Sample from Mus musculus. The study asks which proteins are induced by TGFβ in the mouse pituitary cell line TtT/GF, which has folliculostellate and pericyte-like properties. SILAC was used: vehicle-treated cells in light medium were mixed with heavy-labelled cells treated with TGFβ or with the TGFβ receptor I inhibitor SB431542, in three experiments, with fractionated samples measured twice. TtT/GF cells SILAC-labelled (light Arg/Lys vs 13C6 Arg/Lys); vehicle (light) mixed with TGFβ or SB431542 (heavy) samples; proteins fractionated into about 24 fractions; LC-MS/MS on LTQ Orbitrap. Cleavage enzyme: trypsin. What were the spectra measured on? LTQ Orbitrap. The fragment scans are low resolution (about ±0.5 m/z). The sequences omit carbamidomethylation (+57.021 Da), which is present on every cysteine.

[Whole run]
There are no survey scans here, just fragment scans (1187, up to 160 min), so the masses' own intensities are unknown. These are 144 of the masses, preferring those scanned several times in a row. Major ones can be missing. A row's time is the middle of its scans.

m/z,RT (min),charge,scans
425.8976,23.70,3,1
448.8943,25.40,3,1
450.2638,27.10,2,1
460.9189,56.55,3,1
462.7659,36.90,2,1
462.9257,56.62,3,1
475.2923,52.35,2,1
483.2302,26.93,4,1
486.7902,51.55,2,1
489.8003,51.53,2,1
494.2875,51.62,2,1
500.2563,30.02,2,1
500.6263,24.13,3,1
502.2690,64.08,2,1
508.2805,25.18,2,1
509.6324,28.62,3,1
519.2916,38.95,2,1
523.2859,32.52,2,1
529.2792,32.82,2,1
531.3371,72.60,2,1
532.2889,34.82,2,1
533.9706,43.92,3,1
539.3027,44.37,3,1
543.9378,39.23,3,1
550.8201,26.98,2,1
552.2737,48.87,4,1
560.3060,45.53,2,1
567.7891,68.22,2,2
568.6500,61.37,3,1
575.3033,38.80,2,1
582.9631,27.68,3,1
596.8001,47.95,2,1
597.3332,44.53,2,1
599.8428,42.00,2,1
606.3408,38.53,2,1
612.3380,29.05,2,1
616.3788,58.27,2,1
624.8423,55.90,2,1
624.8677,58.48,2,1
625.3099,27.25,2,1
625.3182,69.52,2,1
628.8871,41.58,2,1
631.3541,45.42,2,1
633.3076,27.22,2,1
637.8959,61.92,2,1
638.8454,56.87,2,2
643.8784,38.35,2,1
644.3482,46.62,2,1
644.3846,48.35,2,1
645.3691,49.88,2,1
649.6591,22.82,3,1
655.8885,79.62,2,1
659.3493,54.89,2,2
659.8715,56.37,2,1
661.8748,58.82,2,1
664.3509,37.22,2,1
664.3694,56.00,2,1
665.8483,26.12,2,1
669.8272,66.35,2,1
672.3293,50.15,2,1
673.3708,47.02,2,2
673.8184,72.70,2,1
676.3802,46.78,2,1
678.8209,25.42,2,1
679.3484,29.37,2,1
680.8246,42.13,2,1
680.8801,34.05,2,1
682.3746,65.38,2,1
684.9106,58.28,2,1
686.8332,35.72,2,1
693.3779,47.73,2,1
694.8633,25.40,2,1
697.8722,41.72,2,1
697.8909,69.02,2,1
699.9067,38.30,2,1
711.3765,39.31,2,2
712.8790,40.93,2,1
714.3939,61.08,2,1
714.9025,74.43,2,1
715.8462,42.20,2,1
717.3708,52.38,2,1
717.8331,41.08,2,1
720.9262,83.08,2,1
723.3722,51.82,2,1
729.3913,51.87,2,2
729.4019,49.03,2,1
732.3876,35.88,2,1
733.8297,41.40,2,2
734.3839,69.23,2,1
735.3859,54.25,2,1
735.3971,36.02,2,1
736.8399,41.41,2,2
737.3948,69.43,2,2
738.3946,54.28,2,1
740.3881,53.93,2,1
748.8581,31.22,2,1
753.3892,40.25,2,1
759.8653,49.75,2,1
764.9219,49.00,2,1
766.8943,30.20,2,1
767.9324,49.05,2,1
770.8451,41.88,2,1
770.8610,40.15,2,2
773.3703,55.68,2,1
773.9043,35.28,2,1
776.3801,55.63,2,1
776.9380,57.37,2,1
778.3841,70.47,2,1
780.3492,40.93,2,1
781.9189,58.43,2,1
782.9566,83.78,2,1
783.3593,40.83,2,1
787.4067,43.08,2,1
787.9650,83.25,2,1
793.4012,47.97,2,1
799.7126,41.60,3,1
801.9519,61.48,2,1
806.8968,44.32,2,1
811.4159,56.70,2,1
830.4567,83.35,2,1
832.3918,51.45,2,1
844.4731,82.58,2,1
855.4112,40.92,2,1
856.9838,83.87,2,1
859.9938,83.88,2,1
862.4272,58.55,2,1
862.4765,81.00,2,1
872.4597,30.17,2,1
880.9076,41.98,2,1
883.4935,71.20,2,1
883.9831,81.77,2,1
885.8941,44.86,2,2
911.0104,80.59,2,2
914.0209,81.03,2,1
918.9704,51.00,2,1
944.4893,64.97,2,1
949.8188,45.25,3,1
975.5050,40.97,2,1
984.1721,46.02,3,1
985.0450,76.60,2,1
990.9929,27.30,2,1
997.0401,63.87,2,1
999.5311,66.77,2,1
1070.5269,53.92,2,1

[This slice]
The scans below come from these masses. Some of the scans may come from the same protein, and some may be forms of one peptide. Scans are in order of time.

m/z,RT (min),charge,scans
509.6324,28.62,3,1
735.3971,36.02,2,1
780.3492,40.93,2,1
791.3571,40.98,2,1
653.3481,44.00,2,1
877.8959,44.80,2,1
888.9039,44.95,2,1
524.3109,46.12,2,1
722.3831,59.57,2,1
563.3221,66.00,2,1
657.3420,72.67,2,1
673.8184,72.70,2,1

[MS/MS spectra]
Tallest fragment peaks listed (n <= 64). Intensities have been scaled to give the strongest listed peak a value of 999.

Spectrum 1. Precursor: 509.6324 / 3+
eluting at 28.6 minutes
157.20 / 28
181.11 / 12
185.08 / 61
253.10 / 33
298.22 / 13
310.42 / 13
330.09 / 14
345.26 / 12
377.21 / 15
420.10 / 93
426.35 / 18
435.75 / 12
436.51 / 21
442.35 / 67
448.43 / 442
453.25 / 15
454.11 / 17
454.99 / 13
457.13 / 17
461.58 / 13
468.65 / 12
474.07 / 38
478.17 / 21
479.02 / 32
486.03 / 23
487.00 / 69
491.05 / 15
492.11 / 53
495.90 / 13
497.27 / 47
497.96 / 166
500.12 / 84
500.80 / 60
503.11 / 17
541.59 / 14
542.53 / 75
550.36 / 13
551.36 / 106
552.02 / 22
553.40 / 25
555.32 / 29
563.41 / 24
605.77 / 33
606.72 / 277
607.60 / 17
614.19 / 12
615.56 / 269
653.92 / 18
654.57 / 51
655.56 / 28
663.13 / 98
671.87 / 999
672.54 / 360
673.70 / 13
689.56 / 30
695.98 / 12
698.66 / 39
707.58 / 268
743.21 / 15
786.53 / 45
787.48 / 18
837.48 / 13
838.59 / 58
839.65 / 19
Candidate: LALQEK[Label:13C(6)]PSTGTLEK[Label:13C(6)] (confidence 99%)
From: Glypican-1 (Gpc1, Q9QZF2)
Fragment ions:
  157.20 a2
  185.08 b2
  420.10 y8^2
  448.43 y12^3
  487.00 y9^2
  551.36 y10^2
  553.40 y5
  555.32 b5
  606.72 y11-H2O^2 or y11-NH3^2
  615.56 y11^2
  654.57 y6
  655.56 y6 iso1
  663.13 y12-H2O^2
  671.87 y12^2
  689.56 b6
  707.58 y13^2
  786.53 b7
  787.48 b7 iso1
  838.59 y8
  839.65 y8 iso1

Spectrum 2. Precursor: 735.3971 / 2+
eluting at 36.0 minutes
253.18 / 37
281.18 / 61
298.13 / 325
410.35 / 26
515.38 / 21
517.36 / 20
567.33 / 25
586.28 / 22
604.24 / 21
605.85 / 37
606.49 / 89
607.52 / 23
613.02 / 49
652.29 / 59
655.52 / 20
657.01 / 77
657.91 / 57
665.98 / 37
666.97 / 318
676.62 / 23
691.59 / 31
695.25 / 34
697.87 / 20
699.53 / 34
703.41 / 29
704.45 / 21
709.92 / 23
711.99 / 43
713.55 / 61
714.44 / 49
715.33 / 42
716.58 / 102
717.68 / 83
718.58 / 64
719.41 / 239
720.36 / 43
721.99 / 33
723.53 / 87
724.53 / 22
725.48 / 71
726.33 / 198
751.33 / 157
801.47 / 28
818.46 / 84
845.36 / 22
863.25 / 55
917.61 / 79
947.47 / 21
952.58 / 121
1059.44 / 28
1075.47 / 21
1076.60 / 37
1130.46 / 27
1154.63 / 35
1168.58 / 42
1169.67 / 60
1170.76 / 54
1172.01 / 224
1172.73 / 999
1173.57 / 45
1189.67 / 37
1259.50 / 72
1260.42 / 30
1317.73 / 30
Candidate: HCPSAVVPVELQK[Label:13C(6)] (confidence 99%)
From: Constitutive coactivator of PPAR-gamma-like protein 1 (FAM120A, Q6A0A9)
Fragment ions:
  281.18 y2
  298.13 b2
  652.29 b6
  666.97 y12^2
  719.41 y6
  720.36 y6 iso1
  726.33 prec-H2O^2
  751.33 b7
  801.47 y7-NH3
  818.46 y7
  917.61 y8
  947.47 b9
  1076.60 b10
  1154.63 y11-H2O
  1172.73 y11
  1173.57 y11 iso1
  1189.67 b11
  1317.73 b12

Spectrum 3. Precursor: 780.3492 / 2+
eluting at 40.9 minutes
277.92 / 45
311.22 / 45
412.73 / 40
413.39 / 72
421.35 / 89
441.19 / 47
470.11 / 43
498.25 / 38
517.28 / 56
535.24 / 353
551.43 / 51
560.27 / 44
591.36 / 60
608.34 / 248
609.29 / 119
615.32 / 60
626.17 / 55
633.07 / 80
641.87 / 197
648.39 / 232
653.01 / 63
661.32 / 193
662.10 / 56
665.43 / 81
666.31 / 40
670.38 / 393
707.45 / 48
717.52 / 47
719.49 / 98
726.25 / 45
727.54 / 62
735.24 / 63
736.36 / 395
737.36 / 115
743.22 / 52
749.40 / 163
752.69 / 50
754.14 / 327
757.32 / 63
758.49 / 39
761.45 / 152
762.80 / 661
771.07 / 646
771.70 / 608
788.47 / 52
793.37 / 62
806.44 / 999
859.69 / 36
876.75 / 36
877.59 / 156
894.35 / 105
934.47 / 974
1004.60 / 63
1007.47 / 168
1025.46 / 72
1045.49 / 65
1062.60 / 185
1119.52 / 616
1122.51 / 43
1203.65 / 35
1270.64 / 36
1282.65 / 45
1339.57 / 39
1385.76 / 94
Candidate: GYGYGQGAGTLNMDR (confidence 99%)
From: Cysteine and glycine-rich protein 2 (Csrp2, P97314)
Fragment ions:
  421.35 y3
  441.19 b4
  498.25 b5
  517.28 y4-H2O
  535.24 y4
  560.27 y11^2
  608.34 b6-H2O
  626.17 b6
  633.07 y12-H2O^2
  641.87 y12^2
  648.39 y5
  661.32 y13-H2O^2
  665.43 b7-H2O
  670.38 y13^2
  736.36 b8-H2O
  749.40 y6
  771.07 prec-H2O^2
  788.47 y7-H2O
  793.37 b9-H2O
  806.44 y7
  877.59 y8
  894.35 b10-H2O
  934.47 y9
  1007.47 b11-H2O
  1025.46 b11
  1045.49 y10-NH3
  1062.60 y10
  1119.52 y11
  1122.51 b12-NH3
  1270.64 b13
  1282.65 y12
  1339.57 y13
  1385.76 b14

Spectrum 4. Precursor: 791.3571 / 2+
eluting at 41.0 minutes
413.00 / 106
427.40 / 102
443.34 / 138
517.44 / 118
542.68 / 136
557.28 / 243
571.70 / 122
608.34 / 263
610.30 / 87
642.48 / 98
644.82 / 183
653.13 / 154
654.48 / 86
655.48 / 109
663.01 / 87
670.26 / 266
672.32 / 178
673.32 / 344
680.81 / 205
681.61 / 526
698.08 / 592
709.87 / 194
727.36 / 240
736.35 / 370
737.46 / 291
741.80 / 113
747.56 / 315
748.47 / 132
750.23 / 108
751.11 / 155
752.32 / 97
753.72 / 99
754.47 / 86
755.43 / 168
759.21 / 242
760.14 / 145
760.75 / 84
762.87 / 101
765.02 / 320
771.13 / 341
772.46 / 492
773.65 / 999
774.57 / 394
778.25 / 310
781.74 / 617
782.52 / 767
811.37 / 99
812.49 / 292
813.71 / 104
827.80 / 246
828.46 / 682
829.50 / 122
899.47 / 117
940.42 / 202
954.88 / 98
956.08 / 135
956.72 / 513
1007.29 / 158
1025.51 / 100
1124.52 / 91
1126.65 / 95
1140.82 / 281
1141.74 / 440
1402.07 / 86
Relative to scan 3, the neutral mass is about 22.02 Da heavier. Recurring here: scan 3's b11. Shifted by that mass: that scan's y3 to 443.34, y4 to 557.28, y5 to 670.26, y6 to 771.13, y7 to 828.46.
Candidate: GYGYGQGAGTLNM[Oxidation]DR[Label:13C(6)] (confidence 99%)
From: Cysteine and glycine-rich protein 2 (Csrp2, P97314)
Fragment ions:
  443.34 y3
  557.28 y4
  608.34 b6-H2O
  670.26 y5
  681.61 y13^2
  736.35 b8-H2O
  754.47 b8 or y6-NH3
  762.87 y14^2
  771.13 y6
  782.52 prec-H2O^2
  811.37 b9
  828.46 y7
  829.50 y7 iso1
  899.47 y8
  956.72 y9
  1025.51 b11
  1124.52 y11-NH3
  1141.74 y11

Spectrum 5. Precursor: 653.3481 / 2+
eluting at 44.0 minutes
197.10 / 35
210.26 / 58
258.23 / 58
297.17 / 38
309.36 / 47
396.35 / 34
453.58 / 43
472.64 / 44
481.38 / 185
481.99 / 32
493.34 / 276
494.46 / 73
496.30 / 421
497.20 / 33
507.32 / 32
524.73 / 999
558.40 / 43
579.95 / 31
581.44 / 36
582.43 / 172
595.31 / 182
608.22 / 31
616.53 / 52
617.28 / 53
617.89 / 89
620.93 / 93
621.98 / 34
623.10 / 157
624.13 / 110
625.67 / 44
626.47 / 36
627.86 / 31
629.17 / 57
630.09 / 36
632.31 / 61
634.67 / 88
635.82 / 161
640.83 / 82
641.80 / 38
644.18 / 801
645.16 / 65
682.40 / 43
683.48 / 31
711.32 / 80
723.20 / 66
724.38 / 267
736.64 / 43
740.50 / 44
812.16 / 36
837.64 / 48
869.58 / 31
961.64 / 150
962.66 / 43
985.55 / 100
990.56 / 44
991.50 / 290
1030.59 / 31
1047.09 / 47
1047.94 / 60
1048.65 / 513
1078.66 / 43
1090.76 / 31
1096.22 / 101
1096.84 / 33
Candidate: AWGPGLETGQVGK[Label:13C(6)] (confidence 99%)
From: Filamin-C (Flnc, Q8VHX6)
Fragment ions:
  210.26 y2
  258.23 b2
  297.17 b3-H2O
  309.36 y3
  496.30 y10^2
  524.73 y11^2
  582.43 b6
  595.31 y6
  617.89 y12^2
  644.18 prec-H2O^2
  711.32 b7
  724.38 y7
  869.58 b9
  991.50 y10
  1030.59 y11-H2O
  1048.65 y11
  1078.66 b11-H2O

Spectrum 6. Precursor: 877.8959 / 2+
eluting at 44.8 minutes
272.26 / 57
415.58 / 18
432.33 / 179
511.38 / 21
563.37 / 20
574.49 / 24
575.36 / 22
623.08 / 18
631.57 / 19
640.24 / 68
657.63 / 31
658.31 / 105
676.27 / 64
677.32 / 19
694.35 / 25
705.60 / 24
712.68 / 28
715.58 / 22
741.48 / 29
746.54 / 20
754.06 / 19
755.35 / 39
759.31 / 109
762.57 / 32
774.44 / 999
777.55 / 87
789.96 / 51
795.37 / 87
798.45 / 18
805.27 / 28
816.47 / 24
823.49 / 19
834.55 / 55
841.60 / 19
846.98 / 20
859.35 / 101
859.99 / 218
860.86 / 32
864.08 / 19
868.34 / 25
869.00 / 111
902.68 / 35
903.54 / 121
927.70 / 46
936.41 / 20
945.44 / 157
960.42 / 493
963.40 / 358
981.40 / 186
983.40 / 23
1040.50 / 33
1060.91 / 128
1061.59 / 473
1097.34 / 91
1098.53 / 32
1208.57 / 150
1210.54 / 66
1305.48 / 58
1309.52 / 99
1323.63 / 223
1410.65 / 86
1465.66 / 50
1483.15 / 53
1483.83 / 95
Candidate: ASSVTTFTGEPNMCPR (confidence 99%)
From: Cysteine-rich protein 2 (Crip2, Q9DCT8)
Fragment ions:
  272.26 y2
  432.33 y3
  563.37 y4
  676.27 b7-H2O
  694.35 b7
  755.35 y13^2
  774.44 y6
  777.55 b8-H2O
  795.37 b8
  834.55 b9-H2O
  869.00 prec-H2O^2
  903.54 y7
  960.42 y8
  963.40 b10-H2O
  981.40 b10
  1061.59 y9
  1208.57 y10
  1305.48 b13-H2O
  1309.52 y11
  1323.63 b13
  1410.65 y12
  1465.66 b14-H2O
  1483.83 b14

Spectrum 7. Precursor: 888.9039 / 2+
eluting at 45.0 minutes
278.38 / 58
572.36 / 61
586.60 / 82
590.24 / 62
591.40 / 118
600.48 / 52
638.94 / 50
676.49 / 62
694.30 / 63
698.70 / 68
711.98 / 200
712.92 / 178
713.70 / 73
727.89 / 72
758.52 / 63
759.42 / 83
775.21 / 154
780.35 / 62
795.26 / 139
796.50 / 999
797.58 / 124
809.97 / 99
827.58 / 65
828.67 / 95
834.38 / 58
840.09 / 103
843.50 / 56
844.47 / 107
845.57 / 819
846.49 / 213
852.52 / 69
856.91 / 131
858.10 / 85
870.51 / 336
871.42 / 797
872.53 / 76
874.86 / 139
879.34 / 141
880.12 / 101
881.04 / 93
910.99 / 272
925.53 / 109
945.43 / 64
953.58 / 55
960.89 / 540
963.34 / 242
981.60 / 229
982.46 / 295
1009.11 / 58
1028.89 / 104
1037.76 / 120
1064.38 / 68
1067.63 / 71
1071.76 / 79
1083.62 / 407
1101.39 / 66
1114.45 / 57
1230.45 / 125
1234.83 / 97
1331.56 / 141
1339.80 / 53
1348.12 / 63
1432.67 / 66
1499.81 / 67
Relative to scan 6, this peptide measures about 22.02 Da heavier. Recurring here: scan 6's b7, b8 and b10. Moved by the same mass: that scan's y6 to 796.50, y7 to 925.53, y8 to 982.46, y9 to 1083.62, y10 to 1230.45.
Candidate: ASSVTTFTGEPNM[Oxidation]CPR[Label:13C(6)] (confidence 95%)
From: Cysteine-rich protein 2 (Crip2, Q9DCT8)
Fragment ions:
  278.38 y2
  676.49 b7-H2O
  694.30 b7
  795.26 b8
  796.50 y6
  797.58 y6 iso1
  809.97 y14^2
  834.38 b9-H2O
  844.47 y15-H2O^2
  852.52 b9
  925.53 y7
  953.58 a10
  963.34 b10-H2O
  981.60 b10
  982.46 y8
  1083.62 y9
  1230.45 y10
  1331.56 y11
  1339.80 b13
  1432.67 y12
  1499.81 b14

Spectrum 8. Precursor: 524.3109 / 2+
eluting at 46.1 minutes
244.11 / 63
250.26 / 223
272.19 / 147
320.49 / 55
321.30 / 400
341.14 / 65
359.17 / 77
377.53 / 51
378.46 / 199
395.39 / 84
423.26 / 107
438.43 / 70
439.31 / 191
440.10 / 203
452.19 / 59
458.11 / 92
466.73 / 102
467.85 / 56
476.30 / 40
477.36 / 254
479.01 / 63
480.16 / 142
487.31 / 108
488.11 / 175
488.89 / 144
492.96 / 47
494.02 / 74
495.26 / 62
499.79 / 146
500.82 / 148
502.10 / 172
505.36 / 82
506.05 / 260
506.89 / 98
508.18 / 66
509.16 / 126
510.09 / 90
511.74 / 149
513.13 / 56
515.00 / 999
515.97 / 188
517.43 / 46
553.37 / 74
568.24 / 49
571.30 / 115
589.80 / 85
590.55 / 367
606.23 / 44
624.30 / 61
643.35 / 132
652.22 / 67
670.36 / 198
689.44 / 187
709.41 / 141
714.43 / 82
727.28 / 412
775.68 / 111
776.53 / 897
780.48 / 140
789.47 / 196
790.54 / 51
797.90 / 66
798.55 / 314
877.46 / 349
Candidate: DGVSVLVGAPK[Label:13C(6)] (confidence 99%)
From: Integrin alpha-5 (Itga5, P11688)
Fragment ions:
  244.11 a3
  250.26 y2
  272.19 b3
  321.30 y3
  341.14 b4-H2O
  359.17 b4
  378.46 y4
  438.43 y9^2
  458.11 b5 or y10-H2O^2
  477.36 y5
  515.00 prec-H2O^2
  553.37 b6-H2O
  571.30 b6
  590.55 y6
  670.36 b7
  689.44 y7
  709.41 b8-H2O
  727.28 b8
  776.53 y8
  780.48 b9-H2O
  798.55 b9
  877.46 b10-H2O

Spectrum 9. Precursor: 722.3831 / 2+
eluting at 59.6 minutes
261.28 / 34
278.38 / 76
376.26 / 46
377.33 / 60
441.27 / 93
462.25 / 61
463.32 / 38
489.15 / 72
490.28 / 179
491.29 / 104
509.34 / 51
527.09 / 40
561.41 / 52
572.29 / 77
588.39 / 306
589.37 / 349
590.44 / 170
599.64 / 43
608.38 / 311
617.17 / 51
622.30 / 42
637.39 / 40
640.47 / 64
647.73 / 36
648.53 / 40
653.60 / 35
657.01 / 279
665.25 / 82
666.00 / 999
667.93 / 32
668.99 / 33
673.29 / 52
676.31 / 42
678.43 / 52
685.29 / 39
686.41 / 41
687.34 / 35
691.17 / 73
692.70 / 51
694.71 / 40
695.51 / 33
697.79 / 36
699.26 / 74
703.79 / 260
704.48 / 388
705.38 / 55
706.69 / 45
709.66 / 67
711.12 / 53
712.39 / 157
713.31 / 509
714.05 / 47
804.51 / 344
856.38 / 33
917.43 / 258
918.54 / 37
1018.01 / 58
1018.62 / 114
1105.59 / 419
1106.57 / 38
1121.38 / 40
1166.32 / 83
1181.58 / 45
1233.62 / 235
Candidate: IPQSTLSEFYPR[Label:13C(6)] (confidence 99%)
From: V-type proton ATPase subunit B, brain isoform (Atp6v1b2, P62814)
Fragment ions:
  261.28 y2-NH3
  278.38 y2
  441.27 y3
  509.34 b5-H2O
  588.39 y4
  608.38 y10-H2O^2
  622.30 b6-H2O
  640.47 b6
  657.01 y11-H2O^2
  666.00 y11^2
  713.31 prec-H2O^2
  804.51 y6
  856.38 b8
  917.43 y7
  918.54 y7 iso1
  1018.62 y8
  1105.59 y9
  1106.57 y9 iso1
  1166.32 b10
  1233.62 y10

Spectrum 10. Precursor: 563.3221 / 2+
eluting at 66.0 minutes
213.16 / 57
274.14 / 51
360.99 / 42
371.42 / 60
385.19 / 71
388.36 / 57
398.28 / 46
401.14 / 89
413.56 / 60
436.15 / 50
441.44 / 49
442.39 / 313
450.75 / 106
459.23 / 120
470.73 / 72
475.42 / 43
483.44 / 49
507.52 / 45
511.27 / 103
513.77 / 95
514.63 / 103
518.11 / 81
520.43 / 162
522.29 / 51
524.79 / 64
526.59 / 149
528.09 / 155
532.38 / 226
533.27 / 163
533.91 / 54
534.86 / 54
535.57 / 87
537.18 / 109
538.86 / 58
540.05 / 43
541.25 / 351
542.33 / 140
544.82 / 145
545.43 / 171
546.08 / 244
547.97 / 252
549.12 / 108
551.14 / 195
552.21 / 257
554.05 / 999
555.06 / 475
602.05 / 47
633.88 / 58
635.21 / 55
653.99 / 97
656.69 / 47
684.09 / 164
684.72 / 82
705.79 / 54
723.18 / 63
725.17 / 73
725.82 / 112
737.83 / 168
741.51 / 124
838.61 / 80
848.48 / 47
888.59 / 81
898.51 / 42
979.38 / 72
Candidate: GETLGLIGFGR[Label:13C(6)] (confidence 99%)
From: C-terminal-binding protein 2 (Ctbp2, P56546)
Fragment ions:
  385.19 y3
  401.14 b4
  442.39 y4
  554.05 prec-H2O^2
  741.51 b8
  838.61 y8
  888.59 b9

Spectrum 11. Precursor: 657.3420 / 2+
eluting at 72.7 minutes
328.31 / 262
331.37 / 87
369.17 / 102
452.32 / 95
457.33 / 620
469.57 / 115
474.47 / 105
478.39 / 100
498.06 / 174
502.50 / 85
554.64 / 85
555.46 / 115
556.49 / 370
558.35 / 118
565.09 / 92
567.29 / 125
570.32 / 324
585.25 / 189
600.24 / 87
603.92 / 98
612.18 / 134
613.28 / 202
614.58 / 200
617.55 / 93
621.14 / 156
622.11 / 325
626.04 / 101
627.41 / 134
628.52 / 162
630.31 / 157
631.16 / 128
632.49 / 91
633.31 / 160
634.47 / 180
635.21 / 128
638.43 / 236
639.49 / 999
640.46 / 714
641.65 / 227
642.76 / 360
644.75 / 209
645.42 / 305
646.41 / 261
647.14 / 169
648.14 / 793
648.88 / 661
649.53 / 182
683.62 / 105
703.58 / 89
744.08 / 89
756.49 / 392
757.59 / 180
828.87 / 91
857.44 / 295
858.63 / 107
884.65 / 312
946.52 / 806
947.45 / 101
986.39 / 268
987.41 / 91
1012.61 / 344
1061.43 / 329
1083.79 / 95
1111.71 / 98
Candidate: AMVQQWLEFR[Label:13C(6)] (confidence 99%)
From: Eukaryotic translation elongation factor 1 epsilon-1 (Eef1e1, Q9D1M4)
Fragment ions:
  328.31 y2
  457.33 y3
  556.49 y8^2
  558.35 b5
  570.32 y4
  622.11 y9^2
  648.14 prec-H2O^2
  756.49 y5
  757.59 y5 iso1
  857.44 b7
  858.63 b7 iso1
  884.65 y6
  1012.61 y7
  1111.71 y8

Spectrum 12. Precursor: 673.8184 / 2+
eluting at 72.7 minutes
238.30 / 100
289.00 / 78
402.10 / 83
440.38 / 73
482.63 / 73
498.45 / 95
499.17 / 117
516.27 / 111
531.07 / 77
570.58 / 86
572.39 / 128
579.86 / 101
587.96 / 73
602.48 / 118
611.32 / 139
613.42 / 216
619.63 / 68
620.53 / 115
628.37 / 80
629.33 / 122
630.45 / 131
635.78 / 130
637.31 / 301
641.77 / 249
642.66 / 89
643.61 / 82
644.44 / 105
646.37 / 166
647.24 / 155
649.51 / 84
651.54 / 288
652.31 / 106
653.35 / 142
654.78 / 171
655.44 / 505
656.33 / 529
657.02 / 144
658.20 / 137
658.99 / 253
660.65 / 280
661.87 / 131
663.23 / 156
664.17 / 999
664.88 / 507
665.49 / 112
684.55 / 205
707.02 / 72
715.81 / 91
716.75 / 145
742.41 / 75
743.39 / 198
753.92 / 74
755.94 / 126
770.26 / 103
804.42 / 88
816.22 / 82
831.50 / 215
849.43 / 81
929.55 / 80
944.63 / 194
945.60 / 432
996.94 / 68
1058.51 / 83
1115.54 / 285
Candidate: ACGLNFADLM[Oxidation]GR[Label:13C(6)] (confidence 99%)
From: Synaptic vesicle membrane protein VAT-1 homolog (Vat1, Q62465)
Fragment ions:
  238.30 y2
  289.00 b3
  402.10 b4
  498.45 y4
  499.17 b5-NH3
  516.27 b5
  613.42 y5
  646.37 b6-NH3
  663.23 b6
  664.88 prec-H2O^2
  684.55 y6
  831.50 y7
  849.43 b8
  944.63 b9-H2O
  945.60 y8
  1058.51 y9
  1115.54 y10

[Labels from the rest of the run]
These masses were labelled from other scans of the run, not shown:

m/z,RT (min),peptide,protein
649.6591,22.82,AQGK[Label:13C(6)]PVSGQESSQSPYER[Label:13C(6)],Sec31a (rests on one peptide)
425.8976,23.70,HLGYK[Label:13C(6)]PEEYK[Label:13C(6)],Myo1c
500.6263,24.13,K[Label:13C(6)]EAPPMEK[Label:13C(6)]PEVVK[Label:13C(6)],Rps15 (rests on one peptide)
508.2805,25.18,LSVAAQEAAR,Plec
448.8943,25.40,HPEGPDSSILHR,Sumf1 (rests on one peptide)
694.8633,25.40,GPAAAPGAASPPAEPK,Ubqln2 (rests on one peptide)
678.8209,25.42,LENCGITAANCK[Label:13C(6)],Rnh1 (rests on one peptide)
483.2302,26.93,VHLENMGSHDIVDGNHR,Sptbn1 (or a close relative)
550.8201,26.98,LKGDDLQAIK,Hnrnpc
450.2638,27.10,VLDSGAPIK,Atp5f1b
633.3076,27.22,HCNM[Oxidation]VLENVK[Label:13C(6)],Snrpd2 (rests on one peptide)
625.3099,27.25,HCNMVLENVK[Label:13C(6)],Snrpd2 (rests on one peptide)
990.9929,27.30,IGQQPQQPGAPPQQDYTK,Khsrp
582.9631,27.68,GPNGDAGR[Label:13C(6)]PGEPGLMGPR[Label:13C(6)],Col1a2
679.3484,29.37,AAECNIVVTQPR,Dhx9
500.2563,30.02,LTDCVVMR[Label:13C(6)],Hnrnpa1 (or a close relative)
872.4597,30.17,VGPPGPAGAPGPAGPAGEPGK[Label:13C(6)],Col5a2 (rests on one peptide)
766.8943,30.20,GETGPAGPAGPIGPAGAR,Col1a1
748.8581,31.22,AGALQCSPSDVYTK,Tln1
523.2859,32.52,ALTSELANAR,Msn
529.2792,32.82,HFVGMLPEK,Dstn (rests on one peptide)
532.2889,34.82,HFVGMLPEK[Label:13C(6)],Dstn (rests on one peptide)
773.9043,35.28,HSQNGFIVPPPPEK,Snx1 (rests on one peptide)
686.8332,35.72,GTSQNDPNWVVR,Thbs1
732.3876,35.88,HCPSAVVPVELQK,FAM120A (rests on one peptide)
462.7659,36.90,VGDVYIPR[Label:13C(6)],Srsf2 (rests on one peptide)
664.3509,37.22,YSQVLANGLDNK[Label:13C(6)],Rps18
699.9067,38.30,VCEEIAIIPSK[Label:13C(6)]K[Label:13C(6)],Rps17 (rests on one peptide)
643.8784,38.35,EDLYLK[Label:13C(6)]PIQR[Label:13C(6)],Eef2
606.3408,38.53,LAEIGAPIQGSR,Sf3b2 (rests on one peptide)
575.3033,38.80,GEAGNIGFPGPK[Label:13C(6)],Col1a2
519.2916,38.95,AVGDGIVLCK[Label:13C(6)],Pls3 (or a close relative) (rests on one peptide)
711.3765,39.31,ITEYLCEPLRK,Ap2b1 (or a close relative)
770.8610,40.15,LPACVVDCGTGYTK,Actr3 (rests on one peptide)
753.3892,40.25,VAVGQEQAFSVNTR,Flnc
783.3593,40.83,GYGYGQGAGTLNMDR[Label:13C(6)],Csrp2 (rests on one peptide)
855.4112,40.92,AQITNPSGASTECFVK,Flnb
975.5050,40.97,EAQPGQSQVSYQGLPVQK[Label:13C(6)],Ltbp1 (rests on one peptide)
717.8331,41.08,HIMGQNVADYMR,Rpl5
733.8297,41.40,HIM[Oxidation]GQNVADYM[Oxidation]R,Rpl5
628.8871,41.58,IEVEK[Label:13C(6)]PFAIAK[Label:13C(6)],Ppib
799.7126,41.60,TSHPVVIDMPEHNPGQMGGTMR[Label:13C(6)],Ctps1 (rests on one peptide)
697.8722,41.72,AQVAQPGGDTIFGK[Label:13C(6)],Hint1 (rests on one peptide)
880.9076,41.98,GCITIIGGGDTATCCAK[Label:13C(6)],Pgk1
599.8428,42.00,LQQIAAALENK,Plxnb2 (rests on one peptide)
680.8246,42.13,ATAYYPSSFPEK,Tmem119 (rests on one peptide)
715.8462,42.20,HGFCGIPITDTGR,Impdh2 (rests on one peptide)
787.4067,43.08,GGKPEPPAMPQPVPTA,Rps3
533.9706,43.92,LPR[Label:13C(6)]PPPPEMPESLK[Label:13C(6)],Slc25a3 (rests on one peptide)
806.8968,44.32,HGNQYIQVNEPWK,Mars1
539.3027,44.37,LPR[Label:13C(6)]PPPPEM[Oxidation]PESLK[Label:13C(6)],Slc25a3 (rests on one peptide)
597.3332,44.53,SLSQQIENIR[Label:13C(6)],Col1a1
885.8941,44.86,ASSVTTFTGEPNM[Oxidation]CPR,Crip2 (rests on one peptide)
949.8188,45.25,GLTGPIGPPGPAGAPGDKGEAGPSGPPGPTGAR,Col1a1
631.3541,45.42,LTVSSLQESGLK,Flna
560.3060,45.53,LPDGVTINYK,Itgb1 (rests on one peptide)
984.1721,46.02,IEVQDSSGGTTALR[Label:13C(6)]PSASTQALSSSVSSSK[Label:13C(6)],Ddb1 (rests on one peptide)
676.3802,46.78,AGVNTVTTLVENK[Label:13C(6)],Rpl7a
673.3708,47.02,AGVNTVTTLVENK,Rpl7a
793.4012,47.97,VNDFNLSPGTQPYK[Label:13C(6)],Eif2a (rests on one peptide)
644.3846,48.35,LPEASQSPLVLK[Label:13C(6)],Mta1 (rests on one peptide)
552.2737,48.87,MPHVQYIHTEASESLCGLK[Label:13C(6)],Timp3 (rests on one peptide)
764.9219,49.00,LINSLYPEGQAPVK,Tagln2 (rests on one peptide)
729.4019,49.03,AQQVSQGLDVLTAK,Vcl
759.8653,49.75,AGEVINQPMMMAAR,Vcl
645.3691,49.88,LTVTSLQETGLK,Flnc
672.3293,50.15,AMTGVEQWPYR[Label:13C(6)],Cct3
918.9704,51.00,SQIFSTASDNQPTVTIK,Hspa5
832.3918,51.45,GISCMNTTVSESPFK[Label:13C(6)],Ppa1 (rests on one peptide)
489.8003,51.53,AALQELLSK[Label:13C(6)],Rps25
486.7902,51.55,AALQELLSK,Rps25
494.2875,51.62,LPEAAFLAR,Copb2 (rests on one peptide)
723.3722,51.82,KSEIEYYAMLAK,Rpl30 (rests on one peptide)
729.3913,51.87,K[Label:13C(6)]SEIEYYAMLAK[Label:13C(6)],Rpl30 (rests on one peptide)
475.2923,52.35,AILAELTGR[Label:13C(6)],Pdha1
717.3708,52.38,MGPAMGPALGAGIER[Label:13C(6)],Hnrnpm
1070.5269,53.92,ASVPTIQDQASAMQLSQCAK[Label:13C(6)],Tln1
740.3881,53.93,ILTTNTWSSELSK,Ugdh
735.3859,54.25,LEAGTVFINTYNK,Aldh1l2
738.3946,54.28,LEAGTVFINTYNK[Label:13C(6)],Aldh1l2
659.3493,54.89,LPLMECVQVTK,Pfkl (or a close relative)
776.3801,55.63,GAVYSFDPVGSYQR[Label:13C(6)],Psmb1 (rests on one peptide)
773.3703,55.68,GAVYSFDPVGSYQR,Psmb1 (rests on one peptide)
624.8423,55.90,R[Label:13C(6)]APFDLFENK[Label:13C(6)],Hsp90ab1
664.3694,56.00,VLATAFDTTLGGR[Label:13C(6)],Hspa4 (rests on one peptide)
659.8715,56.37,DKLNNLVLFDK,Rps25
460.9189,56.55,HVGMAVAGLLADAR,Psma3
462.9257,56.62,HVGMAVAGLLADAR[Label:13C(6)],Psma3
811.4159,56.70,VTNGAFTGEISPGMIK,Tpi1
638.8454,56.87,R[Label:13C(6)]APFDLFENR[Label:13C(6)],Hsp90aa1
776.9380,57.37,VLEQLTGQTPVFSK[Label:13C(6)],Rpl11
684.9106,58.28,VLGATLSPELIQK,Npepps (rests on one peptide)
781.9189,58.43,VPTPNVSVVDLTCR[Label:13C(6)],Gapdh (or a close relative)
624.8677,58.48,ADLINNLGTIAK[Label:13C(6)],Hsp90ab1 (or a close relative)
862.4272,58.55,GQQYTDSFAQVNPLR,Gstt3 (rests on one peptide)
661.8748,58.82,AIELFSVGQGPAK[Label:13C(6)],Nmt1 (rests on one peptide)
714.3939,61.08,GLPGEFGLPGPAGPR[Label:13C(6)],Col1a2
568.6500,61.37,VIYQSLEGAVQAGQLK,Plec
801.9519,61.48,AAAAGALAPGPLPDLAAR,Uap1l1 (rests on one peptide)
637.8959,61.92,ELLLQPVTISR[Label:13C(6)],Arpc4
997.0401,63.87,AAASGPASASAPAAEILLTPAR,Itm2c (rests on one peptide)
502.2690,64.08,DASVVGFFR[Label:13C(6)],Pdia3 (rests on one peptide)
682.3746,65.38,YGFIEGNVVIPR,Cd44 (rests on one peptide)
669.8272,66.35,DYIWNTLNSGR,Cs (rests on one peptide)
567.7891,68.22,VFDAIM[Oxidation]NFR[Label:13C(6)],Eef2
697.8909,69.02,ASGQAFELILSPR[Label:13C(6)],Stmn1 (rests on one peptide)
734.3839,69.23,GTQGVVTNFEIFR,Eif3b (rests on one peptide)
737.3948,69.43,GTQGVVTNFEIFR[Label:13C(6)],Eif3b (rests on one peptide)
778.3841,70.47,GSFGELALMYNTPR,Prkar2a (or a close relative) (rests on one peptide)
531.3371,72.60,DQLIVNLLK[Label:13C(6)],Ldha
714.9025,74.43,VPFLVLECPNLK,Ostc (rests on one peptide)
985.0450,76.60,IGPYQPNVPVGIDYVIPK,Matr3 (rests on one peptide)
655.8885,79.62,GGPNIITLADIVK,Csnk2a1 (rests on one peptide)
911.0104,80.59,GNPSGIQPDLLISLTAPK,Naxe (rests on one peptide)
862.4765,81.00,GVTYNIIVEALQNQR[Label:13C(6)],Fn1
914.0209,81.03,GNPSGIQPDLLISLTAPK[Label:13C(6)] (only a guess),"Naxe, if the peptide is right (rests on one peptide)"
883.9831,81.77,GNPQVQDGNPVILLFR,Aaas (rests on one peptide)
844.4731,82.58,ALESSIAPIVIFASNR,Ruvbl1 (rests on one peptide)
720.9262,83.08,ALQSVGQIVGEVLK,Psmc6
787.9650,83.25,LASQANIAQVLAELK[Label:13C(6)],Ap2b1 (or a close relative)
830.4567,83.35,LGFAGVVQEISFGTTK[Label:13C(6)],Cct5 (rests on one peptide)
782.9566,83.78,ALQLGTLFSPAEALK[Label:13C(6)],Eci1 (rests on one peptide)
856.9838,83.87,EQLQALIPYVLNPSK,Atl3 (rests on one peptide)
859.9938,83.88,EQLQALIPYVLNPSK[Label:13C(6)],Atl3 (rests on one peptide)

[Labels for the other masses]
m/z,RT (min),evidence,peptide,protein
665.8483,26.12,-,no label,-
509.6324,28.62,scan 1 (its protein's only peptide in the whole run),LALQEK[Label:13C(6)]PSTGTLEK[Label:13C(6)],Gpc1 (rests on one peptide)
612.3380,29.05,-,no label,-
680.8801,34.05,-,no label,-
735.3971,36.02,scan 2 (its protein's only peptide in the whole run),HCPSAVVPVELQK[Label:13C(6)],FAM120A (rests on one peptide)
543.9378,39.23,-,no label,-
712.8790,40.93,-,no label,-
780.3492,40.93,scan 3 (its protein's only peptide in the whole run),GYGYGQGAGTLNMDR,Csrp2 (rests on one peptide)
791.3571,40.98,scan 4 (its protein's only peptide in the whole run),GYGYGQGAGTLNM[Oxidation]DR[Label:13C(6)],Csrp2 (rests on one peptide)
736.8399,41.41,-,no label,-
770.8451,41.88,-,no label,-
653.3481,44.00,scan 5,AWGPGLETGQVGK[Label:13C(6)],Flnc
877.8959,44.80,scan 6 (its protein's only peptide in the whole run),ASSVTTFTGEPNMCPR,Crip2 (rests on one peptide)
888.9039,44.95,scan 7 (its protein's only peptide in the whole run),ASSVTTFTGEPNM[Oxidation]CPR[Label:13C(6)],Crip2 (rests on one peptide)
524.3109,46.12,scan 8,DGVSVLVGAPK[Label:13C(6)],Itga5
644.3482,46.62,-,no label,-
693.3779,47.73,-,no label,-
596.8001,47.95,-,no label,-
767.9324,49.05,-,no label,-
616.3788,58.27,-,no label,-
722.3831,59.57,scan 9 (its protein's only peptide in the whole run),IPQSTLSEFYPR[Label:13C(6)],Atp6v1b2 (rests on one peptide)
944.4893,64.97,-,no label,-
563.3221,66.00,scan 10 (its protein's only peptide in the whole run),GETLGLIGFGR[Label:13C(6)],Ctbp2 (rests on one peptide)
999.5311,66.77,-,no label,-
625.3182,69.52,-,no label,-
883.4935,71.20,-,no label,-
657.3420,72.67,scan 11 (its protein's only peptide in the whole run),AMVQQWLEFR[Label:13C(6)],Eef1e1 (rests on one peptide)
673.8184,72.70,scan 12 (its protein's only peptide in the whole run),ACGLNFADLM[Oxidation]GR[Label:13C(6)],Vat1 (rests on one peptide)